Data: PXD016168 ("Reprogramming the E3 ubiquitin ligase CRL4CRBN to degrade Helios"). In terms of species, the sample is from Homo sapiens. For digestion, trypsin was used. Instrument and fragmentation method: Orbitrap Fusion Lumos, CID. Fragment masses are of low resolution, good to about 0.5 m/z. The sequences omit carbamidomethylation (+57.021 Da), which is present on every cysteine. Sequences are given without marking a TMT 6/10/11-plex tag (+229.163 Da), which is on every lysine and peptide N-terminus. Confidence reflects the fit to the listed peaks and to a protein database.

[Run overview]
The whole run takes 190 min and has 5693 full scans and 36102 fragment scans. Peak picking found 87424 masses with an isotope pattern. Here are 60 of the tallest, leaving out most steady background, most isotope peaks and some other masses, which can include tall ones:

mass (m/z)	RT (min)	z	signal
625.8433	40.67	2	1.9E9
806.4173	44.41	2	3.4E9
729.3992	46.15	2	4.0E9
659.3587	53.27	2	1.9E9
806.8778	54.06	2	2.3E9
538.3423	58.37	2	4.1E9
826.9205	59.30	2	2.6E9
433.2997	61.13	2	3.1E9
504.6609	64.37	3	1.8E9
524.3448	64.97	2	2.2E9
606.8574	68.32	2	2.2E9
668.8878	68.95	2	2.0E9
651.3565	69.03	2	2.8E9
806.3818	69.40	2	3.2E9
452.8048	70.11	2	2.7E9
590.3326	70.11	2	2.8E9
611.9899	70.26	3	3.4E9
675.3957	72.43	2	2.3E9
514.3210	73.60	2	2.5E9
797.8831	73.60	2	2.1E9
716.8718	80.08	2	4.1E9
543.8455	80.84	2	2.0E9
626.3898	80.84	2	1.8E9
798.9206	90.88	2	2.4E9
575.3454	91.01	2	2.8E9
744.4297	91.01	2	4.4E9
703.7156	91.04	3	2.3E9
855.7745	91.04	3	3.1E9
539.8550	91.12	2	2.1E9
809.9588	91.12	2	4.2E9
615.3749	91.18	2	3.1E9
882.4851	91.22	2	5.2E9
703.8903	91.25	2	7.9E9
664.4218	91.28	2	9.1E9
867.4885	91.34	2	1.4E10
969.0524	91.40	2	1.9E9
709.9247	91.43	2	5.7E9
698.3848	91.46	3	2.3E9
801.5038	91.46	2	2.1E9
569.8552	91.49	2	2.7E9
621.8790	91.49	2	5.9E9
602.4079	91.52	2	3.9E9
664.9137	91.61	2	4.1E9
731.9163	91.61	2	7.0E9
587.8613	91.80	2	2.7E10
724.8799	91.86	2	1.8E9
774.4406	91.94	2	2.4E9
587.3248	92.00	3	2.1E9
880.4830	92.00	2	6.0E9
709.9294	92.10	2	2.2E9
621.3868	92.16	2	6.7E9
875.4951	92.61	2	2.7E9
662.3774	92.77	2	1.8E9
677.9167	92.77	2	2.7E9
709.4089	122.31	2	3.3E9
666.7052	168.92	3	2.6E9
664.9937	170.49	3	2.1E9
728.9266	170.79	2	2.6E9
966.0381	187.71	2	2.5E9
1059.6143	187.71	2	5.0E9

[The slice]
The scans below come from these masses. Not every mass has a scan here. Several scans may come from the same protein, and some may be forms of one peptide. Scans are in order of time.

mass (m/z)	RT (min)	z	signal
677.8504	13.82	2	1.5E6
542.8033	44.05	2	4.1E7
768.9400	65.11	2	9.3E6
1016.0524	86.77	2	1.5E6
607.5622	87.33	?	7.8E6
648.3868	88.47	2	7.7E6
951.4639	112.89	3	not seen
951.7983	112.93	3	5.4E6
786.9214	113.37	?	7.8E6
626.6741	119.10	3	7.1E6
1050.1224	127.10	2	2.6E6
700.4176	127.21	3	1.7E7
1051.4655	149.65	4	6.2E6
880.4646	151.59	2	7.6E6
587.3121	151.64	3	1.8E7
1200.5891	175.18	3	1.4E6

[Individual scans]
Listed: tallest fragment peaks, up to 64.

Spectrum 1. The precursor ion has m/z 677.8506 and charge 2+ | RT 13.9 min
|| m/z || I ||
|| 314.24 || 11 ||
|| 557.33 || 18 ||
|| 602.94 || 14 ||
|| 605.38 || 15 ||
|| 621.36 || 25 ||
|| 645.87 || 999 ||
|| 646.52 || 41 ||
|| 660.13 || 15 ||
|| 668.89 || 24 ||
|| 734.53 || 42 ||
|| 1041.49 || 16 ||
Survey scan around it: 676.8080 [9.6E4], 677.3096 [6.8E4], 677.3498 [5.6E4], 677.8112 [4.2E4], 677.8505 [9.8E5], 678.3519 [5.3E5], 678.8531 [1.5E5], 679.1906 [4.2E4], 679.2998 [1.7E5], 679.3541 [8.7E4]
Peak identities: y3 = 605.38, y4 = 734.53, b3 = 621.36, prec-18^2 = 668.89
Candidate sequences:
  M(ox)EDETQK | fairly high, 90%
Source protein: Phosphatidylinositol transfer protein beta isoform (PITPNB, P48739)

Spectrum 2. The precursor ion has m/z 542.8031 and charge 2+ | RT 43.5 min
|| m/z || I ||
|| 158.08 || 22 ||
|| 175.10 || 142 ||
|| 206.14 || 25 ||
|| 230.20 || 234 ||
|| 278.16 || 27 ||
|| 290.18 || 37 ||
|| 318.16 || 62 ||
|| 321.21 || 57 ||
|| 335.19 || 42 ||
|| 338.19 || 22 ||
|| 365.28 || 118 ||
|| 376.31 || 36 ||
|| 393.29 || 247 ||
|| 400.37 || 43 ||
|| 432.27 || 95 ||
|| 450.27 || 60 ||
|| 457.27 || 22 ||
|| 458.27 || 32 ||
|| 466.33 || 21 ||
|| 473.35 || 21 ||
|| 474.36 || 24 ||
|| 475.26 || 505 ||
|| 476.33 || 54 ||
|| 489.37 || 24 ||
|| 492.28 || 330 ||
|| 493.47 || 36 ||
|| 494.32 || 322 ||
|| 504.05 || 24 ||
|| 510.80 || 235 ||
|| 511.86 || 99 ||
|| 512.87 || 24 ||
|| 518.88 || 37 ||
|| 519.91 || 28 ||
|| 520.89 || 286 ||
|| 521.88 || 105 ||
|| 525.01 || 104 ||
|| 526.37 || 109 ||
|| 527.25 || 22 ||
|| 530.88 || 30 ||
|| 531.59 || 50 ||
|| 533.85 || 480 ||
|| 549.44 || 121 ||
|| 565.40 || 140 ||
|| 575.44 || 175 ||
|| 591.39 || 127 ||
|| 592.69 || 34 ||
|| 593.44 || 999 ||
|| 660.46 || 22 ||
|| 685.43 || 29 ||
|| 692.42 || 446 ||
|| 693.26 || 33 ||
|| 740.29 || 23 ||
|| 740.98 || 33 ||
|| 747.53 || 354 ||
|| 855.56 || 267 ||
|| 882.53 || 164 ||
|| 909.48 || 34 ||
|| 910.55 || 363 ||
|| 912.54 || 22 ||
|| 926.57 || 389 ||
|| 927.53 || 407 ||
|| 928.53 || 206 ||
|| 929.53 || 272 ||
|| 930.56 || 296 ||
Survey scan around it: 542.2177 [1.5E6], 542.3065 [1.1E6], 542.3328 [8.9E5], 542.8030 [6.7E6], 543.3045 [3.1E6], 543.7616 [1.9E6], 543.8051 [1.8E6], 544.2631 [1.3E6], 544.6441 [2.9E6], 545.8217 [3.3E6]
Peak identities: y1 = 175.10, y2 = 338.19, y4 = 492.28, y5 = 591.39, y6 = 692.42, b1 = 393.29, b2 = 494.32, b3 = 593.44, b5 = 747.53, b6 = 910.55, y1-17 = 158.08, y2-17 = 321.21, y4-17 = 475.26, b3-18 = 575.44, a1 = 365.28, a2 = 466.33, a3 = 565.40, a6 = 882.53, prec-18^2 = 533.85, y4 M+1 = 493.47, y6 M+1 = 693.26
Candidate sequences:
  YTVPGYR | high, 98%
Source protein: Guanine nucleotide-binding protein-like 3 (GNL3, Q9BVP2)

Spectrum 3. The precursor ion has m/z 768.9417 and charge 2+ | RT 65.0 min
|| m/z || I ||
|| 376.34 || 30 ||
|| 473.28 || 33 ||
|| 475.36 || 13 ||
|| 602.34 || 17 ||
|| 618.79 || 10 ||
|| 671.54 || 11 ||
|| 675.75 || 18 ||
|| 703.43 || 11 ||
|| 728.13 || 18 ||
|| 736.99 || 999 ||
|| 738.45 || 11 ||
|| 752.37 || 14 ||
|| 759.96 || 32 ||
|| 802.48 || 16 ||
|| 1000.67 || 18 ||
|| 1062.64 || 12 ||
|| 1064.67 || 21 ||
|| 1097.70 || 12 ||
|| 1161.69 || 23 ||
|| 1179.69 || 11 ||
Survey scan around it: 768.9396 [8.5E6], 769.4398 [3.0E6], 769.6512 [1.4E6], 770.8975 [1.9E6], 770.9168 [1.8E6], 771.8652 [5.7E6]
Peak identities: y1 = 376.34, y2 = 475.36, y7 = 1064.67, b2 = 473.28, b3 = 602.34, b4 = 703.43, b5 = 802.48, prec-18^2 = 759.96
Candidate sequences:
  QDETVM(ox)LVK | fairly high, 90%
Source protein: Reticulon-4 (RTN4, Q9NQC3)

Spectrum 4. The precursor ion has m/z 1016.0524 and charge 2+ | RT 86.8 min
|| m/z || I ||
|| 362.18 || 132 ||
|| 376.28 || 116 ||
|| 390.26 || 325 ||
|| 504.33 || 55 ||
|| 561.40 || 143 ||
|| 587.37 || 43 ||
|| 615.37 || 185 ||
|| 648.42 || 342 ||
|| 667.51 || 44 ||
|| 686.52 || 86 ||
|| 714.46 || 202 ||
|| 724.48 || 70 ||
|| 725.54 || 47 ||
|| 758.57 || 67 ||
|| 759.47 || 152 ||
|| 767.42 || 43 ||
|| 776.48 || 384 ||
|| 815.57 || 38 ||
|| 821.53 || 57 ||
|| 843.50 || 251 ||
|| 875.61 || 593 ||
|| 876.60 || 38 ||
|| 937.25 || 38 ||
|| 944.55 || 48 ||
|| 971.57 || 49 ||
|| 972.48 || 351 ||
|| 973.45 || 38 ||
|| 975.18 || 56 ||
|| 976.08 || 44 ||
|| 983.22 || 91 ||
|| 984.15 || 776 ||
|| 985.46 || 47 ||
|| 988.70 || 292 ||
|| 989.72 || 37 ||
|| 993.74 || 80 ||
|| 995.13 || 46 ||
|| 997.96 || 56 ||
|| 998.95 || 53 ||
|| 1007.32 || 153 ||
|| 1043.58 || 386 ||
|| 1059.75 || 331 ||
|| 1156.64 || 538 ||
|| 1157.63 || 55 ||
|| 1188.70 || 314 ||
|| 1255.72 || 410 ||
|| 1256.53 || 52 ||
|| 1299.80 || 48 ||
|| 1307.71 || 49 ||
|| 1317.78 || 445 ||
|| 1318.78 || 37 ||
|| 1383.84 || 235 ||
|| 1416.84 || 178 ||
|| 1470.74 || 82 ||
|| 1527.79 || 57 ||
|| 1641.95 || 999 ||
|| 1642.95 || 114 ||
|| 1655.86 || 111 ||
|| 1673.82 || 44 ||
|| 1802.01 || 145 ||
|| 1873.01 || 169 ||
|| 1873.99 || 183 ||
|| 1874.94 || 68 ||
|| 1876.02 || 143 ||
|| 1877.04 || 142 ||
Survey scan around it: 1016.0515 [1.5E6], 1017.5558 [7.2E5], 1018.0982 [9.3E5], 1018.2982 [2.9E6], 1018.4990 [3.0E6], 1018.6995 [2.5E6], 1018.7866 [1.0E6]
Peak identities: y1 = 376.28, y2 = 504.33, y3 = 561.40, y4 = 648.42, y5 = 776.48, y6 = 875.61, y7 = 988.70, y8 = 1059.75, y9 = 1188.70, y10 = 1317.78, y11 = 1416.84, y13 = 1641.95, y13^2 = 821.53, b1 = 390.26, b3 = 615.37, b4 = 714.46, b5 = 843.50, b6 = 972.48, b7 = 1043.58, b8 = 1156.64, b9 = 1255.72, b10 = 1383.84, b11 = 1470.74, b12 = 1527.79, b13 = 1655.86, y5-18 = 758.57, y5-17 = 759.47, y7-17 = 971.57, y10-18 = 1299.80, a1 = 362.18, a3 = 587.37, a4 = 686.52, a5 = 815.57, a6 = 944.55, prec-18^2 = 1007.32, y6 M+1 = 876.60, b6 M+1 = 973.45, y7 M+1 = 989.72, b8 M+1 = 1157.63, b9 M+1 = 1256.53, y10 M+1 = 1318.78, y13 M+1 = 1642.95
Candidate sequences:
  CPQVEEAIVQSGQK | high, 99%
Source protein: Guanine nucleotide-binding protein-like 3 (GNL3, Q9BVP2)

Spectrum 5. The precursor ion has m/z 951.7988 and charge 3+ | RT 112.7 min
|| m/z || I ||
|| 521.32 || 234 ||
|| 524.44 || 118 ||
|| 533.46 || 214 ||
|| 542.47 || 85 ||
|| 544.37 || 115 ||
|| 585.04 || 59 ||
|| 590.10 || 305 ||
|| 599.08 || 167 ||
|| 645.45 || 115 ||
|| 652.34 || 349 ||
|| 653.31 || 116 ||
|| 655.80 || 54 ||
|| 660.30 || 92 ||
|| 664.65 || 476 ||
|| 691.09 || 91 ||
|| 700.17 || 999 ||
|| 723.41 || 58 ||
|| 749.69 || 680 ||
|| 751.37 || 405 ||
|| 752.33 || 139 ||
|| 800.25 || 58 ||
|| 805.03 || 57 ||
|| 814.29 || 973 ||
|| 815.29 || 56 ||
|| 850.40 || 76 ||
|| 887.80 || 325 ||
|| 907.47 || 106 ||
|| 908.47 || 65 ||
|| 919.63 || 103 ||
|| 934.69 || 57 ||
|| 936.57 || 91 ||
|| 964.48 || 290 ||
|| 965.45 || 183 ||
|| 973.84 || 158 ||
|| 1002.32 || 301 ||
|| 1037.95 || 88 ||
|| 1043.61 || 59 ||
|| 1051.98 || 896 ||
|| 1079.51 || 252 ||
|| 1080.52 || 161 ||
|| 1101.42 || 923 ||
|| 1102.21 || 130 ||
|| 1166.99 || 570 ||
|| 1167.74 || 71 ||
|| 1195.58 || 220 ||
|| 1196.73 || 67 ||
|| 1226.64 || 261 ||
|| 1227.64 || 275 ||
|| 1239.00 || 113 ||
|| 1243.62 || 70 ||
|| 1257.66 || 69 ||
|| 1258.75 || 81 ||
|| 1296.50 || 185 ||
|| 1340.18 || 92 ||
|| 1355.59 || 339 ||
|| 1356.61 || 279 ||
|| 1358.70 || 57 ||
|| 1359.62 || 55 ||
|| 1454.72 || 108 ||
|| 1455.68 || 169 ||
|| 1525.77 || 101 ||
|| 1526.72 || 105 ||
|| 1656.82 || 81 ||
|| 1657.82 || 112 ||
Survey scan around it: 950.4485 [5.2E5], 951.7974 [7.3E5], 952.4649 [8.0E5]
Peak identities: y5 = 521.32, y6 = 652.34, y7 = 751.37, y8 = 850.40, y9 = 907.47, y10 = 964.48, y11 = 1079.51, y12 = 1226.64, y13 = 1355.59, y14 = 1454.72, y15 = 1525.77, y16 = 1656.82, b5 = 723.41, b9^2 = 542.47, b10^2 = 599.08, b11^2 = 664.65, b12^2 = 700.17, b13^2 = 749.69, b14^2 = 814.29, b15^2 = 887.80, b17^2 = 973.84, b18^2 = 1002.32, b19^2 = 1051.98, b20^2 = 1101.42, b21^2 = 1166.99, b22^2 = 1195.58, b24^2 = 1296.50, b14-18^2 = 805.03, b23^2 or y24-18^2 = 1239.00, y6 M+1 = 653.31, y7 M+1 = 752.33, y9 M+1 = 908.47, y10 M+1 = 965.45, y11 M+1 = 1080.52, y13 M+1 = 1356.61, y15 M+1 = 1526.72
Candidate sequences:
  AGEVHTGTTIMAVEFDGGVVMGSDSR at M+1 | high, 99%
Source protein: Proteasome subunit beta type-9 (PSMB9, P28065)

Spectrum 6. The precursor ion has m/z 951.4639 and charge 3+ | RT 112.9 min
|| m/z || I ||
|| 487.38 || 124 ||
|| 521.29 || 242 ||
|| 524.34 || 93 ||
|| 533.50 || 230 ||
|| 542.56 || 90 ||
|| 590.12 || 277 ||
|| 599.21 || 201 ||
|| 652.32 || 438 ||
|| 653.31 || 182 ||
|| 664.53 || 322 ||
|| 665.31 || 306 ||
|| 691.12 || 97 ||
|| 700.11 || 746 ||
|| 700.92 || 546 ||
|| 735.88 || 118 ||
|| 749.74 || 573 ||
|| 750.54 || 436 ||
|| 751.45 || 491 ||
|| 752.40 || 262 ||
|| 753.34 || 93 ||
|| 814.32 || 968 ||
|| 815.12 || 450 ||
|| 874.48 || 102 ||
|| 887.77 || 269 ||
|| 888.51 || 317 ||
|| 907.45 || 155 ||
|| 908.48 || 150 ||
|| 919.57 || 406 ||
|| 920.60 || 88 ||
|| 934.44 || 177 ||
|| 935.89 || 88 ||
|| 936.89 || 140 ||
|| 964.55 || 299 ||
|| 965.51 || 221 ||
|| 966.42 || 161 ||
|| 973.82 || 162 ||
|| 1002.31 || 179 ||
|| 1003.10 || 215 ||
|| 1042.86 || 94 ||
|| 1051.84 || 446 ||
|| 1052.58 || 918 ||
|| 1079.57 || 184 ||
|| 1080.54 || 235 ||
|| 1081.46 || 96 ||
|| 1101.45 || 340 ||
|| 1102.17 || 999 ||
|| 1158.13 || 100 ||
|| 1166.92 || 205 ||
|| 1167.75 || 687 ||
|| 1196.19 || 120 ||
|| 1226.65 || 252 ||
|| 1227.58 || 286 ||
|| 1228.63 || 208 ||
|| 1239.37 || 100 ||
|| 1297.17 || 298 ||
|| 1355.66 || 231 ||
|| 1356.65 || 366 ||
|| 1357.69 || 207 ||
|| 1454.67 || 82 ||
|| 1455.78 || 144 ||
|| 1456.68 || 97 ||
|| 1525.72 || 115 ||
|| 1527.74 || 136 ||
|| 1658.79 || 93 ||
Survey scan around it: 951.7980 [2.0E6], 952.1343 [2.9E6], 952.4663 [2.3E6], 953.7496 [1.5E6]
Peak identities: y5 = 521.29, y6 = 652.32, y7 = 751.45, y9 = 907.45, y10 = 964.55, y11 = 1079.57, y12 = 1226.65, y13 = 1355.66, y14 = 1454.67, y15 = 1525.72, b3 = 487.38, b9^2 = 542.56, b10^2 = 599.21, b11^2 = 664.53, b12^2 = 700.11, b13^2 = 749.74, b14^2 = 814.32, b15^2 = 887.77, b17^2 = 973.82, b18^2 = 1002.31, b19^2 = 1051.84, b20^2 = 1101.45, b21^2 = 1166.92, b19-18^2 = 1042.86, y18^2 or b16-18^2 = 935.89, y6 M+1 = 653.31, y7 M+1 = 752.40, y10 M+1 = 965.51
Candidate sequences:
  AGEVHTGTTIMAVEFDGGVVMGSDSR | high, 99%
Source protein: Proteasome subunit beta type-9 (PSMB9, P28065)

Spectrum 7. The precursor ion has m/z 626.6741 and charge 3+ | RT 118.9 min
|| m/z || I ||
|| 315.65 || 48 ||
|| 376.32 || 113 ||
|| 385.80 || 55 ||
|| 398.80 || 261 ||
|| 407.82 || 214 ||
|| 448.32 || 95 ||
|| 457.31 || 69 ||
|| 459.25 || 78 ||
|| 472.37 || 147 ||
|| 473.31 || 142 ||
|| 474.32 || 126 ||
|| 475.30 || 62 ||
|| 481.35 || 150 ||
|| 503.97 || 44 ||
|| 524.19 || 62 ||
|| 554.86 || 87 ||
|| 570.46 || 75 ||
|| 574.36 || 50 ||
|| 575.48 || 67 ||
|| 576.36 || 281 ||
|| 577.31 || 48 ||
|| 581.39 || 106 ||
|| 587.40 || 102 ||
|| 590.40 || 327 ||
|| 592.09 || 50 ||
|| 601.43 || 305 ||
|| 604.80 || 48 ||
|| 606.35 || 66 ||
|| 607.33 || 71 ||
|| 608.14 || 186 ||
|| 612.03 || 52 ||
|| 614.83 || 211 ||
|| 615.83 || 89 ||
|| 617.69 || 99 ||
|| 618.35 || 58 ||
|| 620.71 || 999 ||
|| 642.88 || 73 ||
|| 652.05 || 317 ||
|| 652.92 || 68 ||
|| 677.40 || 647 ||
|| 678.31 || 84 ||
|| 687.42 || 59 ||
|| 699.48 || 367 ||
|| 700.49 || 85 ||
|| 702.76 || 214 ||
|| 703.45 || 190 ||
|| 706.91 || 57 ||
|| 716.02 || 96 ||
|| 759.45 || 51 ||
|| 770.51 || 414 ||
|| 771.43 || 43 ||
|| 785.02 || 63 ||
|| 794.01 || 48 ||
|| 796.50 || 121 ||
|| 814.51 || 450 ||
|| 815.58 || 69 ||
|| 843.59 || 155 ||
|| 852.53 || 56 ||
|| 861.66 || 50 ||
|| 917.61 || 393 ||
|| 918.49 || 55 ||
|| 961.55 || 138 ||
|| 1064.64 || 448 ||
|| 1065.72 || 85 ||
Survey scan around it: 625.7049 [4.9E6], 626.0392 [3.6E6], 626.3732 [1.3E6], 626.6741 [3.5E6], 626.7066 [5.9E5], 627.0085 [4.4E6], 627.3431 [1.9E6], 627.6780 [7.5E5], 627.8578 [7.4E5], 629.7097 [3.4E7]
Peak identities: y4 = 448.32, y5 = 576.36, y6 = 677.40, y7 = 814.51, y7^2 = 407.82, y8 = 961.55, y8^2 = 481.35, y9^2 = 554.86, y10^2 = 590.40, b2 = 457.31, b3 = 570.46, b4 = 699.48, b5 = 770.51, b6 = 917.61, b7 = 1064.64, b8^2 = 601.43, b9^2 = 652.05, b10^2 = 716.02, b11^2 = 759.45, b13^2 = 852.53, y7-18 = 796.50, y7-18^2 = 398.80, y8-18^2 = 472.37, y10-18^2 = 581.39, b9-18^2 = 642.88, b10-18^2 = 706.91, b13-18^2 = 843.59, prec-18^3 = 620.71, y5 M+1 = 577.31, y6 M+1 = 678.31, b4 M+1 = 700.49, b5 M+1 = 771.43, y7 M+1 = 815.58, b6 M+1 = 918.49, b7 M+1 = 1065.72
Candidate sequences:
  QVLEAFFHTQSSVR | high, 99%
Source protein: Nipped-B-like protein (NIPBL, Q6KC79)

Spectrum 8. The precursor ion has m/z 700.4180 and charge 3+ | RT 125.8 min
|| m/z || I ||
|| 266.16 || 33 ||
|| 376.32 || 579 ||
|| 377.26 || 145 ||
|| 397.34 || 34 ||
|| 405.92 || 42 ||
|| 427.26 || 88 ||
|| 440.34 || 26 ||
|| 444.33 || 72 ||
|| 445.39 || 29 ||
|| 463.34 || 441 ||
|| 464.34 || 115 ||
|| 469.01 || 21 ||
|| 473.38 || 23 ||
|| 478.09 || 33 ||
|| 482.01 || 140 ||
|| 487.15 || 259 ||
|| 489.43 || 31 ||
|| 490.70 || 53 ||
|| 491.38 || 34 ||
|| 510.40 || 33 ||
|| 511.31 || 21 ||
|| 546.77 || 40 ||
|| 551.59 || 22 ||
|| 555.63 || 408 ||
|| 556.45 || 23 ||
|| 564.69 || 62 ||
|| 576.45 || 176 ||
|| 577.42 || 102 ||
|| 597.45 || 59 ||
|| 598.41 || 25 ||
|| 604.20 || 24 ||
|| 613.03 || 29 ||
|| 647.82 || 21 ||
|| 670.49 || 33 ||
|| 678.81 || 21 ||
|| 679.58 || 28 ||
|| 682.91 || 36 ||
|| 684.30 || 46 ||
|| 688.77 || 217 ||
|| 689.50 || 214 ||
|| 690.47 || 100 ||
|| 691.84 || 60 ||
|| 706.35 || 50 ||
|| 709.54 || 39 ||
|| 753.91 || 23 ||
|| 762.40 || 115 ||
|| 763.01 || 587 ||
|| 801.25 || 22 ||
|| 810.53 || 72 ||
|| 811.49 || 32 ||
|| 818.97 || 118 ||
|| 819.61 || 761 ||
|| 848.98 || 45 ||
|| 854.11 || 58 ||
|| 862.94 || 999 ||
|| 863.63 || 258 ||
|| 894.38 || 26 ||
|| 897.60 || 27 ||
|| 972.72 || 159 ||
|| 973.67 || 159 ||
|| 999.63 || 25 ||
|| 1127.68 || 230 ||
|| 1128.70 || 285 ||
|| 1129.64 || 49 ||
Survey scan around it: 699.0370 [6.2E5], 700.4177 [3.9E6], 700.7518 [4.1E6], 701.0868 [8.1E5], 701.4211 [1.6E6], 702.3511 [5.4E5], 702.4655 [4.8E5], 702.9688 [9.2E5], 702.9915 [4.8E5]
Peak identities: y1 = 376.32, y2 = 463.34, y3 = 576.45, y4 = 689.50, y7 = 972.72, y7^2 = 487.15, y8^2 = 551.59, b2 = 444.33, b5 = 709.54, b6 = 810.53, b7 = 897.60, b9 = 1127.68, b10^2 = 613.03, b13^2 = 762.40, b14^2 = 818.97, b15^2 = 862.94, b9-18^2 = 555.63, y1 M+1 = 377.26, y2 M+1 = 464.34, y4 M+1 = 690.47, b6 M+1 = 811.49
Candidate sequences:
  TLPPATSTEPSVILSK | high, 99%
Source protein: Protein LYRIC (MTDH, Q86UE4)

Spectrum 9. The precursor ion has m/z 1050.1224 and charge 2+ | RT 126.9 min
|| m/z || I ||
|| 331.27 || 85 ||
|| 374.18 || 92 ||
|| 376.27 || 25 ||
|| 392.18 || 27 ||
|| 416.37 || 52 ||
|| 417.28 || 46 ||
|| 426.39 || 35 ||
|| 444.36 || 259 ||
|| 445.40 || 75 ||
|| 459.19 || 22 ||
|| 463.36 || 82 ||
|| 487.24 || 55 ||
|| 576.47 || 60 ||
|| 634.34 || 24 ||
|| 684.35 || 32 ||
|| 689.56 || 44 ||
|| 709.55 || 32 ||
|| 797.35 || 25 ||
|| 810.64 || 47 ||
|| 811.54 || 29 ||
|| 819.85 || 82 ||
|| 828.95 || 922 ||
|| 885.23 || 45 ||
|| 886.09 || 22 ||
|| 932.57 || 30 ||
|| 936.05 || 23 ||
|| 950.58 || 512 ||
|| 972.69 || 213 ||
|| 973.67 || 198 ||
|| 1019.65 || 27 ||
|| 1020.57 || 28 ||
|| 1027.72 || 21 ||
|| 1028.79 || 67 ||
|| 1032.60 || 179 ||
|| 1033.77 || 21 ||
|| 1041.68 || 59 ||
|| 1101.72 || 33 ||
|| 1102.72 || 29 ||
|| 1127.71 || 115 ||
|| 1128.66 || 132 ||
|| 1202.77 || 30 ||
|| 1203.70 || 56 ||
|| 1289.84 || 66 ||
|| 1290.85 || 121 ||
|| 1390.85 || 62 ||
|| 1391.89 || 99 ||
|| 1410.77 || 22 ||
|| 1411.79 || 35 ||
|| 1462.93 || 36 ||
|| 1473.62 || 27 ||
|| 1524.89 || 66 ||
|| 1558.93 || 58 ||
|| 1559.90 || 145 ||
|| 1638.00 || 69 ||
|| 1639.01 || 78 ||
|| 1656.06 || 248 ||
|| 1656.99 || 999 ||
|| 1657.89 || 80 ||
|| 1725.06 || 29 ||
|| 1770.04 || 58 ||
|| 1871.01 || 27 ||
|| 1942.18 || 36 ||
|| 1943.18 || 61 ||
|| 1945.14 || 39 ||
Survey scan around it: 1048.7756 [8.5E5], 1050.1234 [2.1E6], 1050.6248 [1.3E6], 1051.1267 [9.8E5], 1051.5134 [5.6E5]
The same neutral mass as scan 8, at another charge. The peaks in common include scan 8's b5, b6, b9, y1, y2, y3, y4 and y7.
Peak identities: y1 = 376.27, y2 = 463.36, y3 = 576.47, y4 = 689.56, y7 = 972.69, y8 = 1101.72, y9 = 1202.77, y10 = 1289.84, y11 = 1390.85, y13 = 1558.93, y14 = 1656.06, y14^2 = 828.95, y15^2 = 885.23, b1 = 331.27, b2 = 444.36, b5 = 709.55, b6 = 810.64, b9 = 1127.71, b12 = 1410.77, y14-18 = 1638.00, y14-17 = 1639.01, b2-18 = 426.39, a2 = 416.37, b6 M+1 = 811.54
Candidate sequences:
  TLPPATSTEPSVILSK | high, 99%
Source protein: Protein LYRIC (MTDH, Q86UE4)

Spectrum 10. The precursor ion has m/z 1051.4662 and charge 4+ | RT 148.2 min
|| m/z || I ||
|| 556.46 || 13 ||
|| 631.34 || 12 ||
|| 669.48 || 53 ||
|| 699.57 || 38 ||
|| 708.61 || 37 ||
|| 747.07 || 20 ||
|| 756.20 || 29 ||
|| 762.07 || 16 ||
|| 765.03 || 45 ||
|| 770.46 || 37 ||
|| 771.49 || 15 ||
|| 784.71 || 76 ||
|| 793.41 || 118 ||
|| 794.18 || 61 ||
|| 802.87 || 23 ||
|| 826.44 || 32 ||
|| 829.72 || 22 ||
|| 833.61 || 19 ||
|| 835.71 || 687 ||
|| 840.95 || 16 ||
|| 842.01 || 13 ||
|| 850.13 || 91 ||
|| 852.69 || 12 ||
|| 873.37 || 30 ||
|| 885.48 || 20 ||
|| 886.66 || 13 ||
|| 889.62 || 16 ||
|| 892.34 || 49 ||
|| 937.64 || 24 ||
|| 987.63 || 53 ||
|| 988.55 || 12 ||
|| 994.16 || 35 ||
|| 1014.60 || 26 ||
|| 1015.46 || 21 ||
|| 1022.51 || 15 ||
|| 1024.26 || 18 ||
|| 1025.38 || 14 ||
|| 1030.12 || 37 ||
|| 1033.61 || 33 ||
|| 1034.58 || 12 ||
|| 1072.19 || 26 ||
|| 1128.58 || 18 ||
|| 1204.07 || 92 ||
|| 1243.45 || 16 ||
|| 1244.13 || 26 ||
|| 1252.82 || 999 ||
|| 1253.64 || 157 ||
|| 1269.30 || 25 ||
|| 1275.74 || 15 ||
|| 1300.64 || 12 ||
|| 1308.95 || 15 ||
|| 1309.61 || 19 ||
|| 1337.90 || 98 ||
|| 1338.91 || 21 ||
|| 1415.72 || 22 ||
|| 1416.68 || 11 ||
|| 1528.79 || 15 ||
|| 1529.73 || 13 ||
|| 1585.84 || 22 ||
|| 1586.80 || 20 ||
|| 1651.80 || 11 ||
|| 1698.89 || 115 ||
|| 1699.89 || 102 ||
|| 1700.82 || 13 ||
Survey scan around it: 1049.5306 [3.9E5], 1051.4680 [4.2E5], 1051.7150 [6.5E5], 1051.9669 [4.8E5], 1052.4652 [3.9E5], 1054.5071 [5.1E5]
Peak identities: no ion series assigned
Candidate sequences: unidentified

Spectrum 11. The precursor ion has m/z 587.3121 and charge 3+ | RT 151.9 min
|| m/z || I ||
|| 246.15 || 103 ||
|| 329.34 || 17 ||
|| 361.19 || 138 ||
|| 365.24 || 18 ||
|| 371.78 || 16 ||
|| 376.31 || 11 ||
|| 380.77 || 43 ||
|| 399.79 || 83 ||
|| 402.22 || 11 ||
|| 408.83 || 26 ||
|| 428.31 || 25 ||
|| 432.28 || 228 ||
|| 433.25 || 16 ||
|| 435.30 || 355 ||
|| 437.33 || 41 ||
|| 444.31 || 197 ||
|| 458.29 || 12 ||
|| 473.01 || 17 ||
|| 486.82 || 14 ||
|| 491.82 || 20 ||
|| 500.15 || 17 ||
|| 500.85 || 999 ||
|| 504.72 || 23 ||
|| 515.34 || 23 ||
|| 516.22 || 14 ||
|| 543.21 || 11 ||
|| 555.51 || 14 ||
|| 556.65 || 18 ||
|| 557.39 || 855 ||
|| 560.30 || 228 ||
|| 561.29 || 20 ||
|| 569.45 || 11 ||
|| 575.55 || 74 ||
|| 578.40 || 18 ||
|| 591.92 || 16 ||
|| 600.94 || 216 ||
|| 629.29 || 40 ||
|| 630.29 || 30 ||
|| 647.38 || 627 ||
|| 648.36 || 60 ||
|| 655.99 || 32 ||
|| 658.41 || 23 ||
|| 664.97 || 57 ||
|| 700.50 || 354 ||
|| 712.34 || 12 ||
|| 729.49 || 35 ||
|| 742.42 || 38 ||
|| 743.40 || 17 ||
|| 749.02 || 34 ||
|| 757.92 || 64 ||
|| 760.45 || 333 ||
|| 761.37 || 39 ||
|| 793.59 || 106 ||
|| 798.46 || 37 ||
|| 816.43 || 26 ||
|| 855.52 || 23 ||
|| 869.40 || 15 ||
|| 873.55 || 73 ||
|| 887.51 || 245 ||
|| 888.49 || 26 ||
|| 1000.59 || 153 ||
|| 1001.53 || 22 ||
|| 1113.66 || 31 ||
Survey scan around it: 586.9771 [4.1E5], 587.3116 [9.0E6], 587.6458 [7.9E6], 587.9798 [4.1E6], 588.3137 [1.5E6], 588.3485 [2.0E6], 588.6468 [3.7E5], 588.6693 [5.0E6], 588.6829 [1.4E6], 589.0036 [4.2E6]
Peak identities: y2 = 246.15, y3 = 361.19, y4 = 432.28, y5 = 560.30, y6 = 647.38, y7 = 760.45, y7^2 = 380.77, y8 = 873.55, y8^2 = 437.33, b4 = 658.41, b5 = 729.49, b6 = 816.43, b7 = 887.51, b7^2 = 444.31, b8 = 1000.59, b8^2 = 500.85, b9 = 1113.66, b9^2 = 557.39, b10^2 = 600.94, b11^2 = 664.97, b12^2 = 700.50, b13^2 = 757.92, b14^2 = 793.59, y6-18 = 629.29, y7-18 = 742.42, y8-18 = 855.52, y8-18^2 = 428.31, b6-18 = 798.46, b7-18^2 = 435.30, b8-18^2 = 491.82, b11-18^2 = 655.99, b13-18^2 = 749.02, y4 M+1 = 433.25, y5 M+1 = 561.29, y6 M+1 = 648.36, y7-18 M+1 = 743.40, y7 M+1 = 761.37, b7 M+1 = 888.49, b8 M+1 = 1001.53
Candidate sequences:
  PMEAASAILSQADAR | high, 99%
Source protein: Guanine nucleotide-binding protein-like 3 (GNL3, Q9BVP2)

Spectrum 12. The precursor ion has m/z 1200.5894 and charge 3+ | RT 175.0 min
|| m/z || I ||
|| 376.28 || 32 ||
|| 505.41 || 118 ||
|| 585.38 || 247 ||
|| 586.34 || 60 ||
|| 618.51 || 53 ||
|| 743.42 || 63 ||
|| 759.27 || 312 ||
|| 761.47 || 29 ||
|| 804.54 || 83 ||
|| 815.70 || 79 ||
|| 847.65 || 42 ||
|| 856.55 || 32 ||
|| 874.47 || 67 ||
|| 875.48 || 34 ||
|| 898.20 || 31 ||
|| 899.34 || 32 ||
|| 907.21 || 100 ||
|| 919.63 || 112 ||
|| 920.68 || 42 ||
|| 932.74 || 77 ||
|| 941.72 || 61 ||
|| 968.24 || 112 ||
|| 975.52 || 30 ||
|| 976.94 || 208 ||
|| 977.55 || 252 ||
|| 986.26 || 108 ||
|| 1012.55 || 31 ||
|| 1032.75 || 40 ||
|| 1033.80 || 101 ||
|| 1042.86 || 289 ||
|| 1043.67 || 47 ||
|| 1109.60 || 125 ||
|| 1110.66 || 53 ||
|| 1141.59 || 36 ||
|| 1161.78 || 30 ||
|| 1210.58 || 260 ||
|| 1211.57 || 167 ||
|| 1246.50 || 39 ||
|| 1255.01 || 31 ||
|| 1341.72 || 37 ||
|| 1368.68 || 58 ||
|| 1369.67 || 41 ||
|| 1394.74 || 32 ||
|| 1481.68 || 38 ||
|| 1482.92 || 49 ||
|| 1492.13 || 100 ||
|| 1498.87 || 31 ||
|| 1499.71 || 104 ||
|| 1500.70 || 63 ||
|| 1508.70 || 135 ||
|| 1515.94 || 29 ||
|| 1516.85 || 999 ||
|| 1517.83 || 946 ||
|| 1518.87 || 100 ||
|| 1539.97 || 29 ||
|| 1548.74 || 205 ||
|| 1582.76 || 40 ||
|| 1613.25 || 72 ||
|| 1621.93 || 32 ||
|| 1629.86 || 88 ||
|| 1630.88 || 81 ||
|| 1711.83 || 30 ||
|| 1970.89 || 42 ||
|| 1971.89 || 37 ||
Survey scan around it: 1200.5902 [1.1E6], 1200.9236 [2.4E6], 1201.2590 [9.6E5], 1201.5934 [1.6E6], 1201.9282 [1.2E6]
Peak identities: y1 = 376.28, y2 = 505.41, y3 = 618.51, y4 = 804.54, y5 = 919.63, y6 = 1032.75, y7 = 1161.78, y10 = 1516.85, y10^2 = 759.27, y11 = 1629.86, y11^2 = 815.70, y25^2 = 1508.70, b3 = 585.38, b8 = 1109.60, b9 = 1210.58, b11 = 1394.74, b12 = 1481.68, b13 = 1582.76, b14 = 1711.83, b14^2 = 856.55, b15^2 = 907.21, b17 = 1970.89, b17^2 = 986.26, b18^2 = 1042.86, b25^2 = 1492.13, y10-18 = 1498.87, b5-18 = 761.47, b14-18^2 = 847.65, b15-18^2 = 898.20, b16-18^2 = 941.72, b17-18^2 = 976.94, b18-18^2 = 1033.80, b25-18^2 = 1482.92, b3 M+1 = 586.34, y5 M+1 = 920.68, b8 M+1 = 1110.66, b9 M+1 = 1211.57, y10 M+1 = 1517.83, y11 M+1 = 1630.88, b17 M+1 = 1971.89
Candidate sequences:
  EPEPPSNETPSSTETSAIPEEEIDWIEK | high, 99%
Source protein: Major facilitator superfamily domain-containing protein 6 (MFSD6, Q6ZSS7)

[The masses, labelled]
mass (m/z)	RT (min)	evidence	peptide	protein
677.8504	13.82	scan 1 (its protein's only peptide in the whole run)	M(ox)EDETQK	PITPNB (rests on one peptide)
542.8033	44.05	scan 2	YTVPGYR	GNL3
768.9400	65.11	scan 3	QDETVM(ox)LVK	RTN4
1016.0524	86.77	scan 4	CPQVEEAIVQSGQK	GNL3
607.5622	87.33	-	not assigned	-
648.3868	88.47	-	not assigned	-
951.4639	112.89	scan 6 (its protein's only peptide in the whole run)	AGEVHTGTTIMAVEFDGGVVMGSDSR	PSMB9 (rests on one peptide)
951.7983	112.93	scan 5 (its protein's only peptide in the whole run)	AGEVHTGTTIMAVEFDGGVVMGSDSR at M+1	PSMB9 (rests on one peptide)
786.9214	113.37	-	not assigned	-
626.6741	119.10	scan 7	QVLEAFFHTQSSVR	NIPBL
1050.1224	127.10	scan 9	TLPPATSTEPSVILSK	MTDH
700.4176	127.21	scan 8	TLPPATSTEPSVILSK	MTDH
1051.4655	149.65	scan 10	not assigned	-
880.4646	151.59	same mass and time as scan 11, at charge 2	PMEAASAILSQADAR	GNL3
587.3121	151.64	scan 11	PMEAASAILSQADAR	GNL3
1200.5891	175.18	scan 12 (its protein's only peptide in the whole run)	EPEPPSNETPSSTETSAIPEEEIDWIEK	MFSD6 (rests on one peptide)

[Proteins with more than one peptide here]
- Scans 2, 4 and 11: 3 peptides of Guanine nucleotide-binding protein-like 3 (GNL3, Q9BVP2). These scans cover residues 158-171, 333-347 and 353-359 of its 549 residues.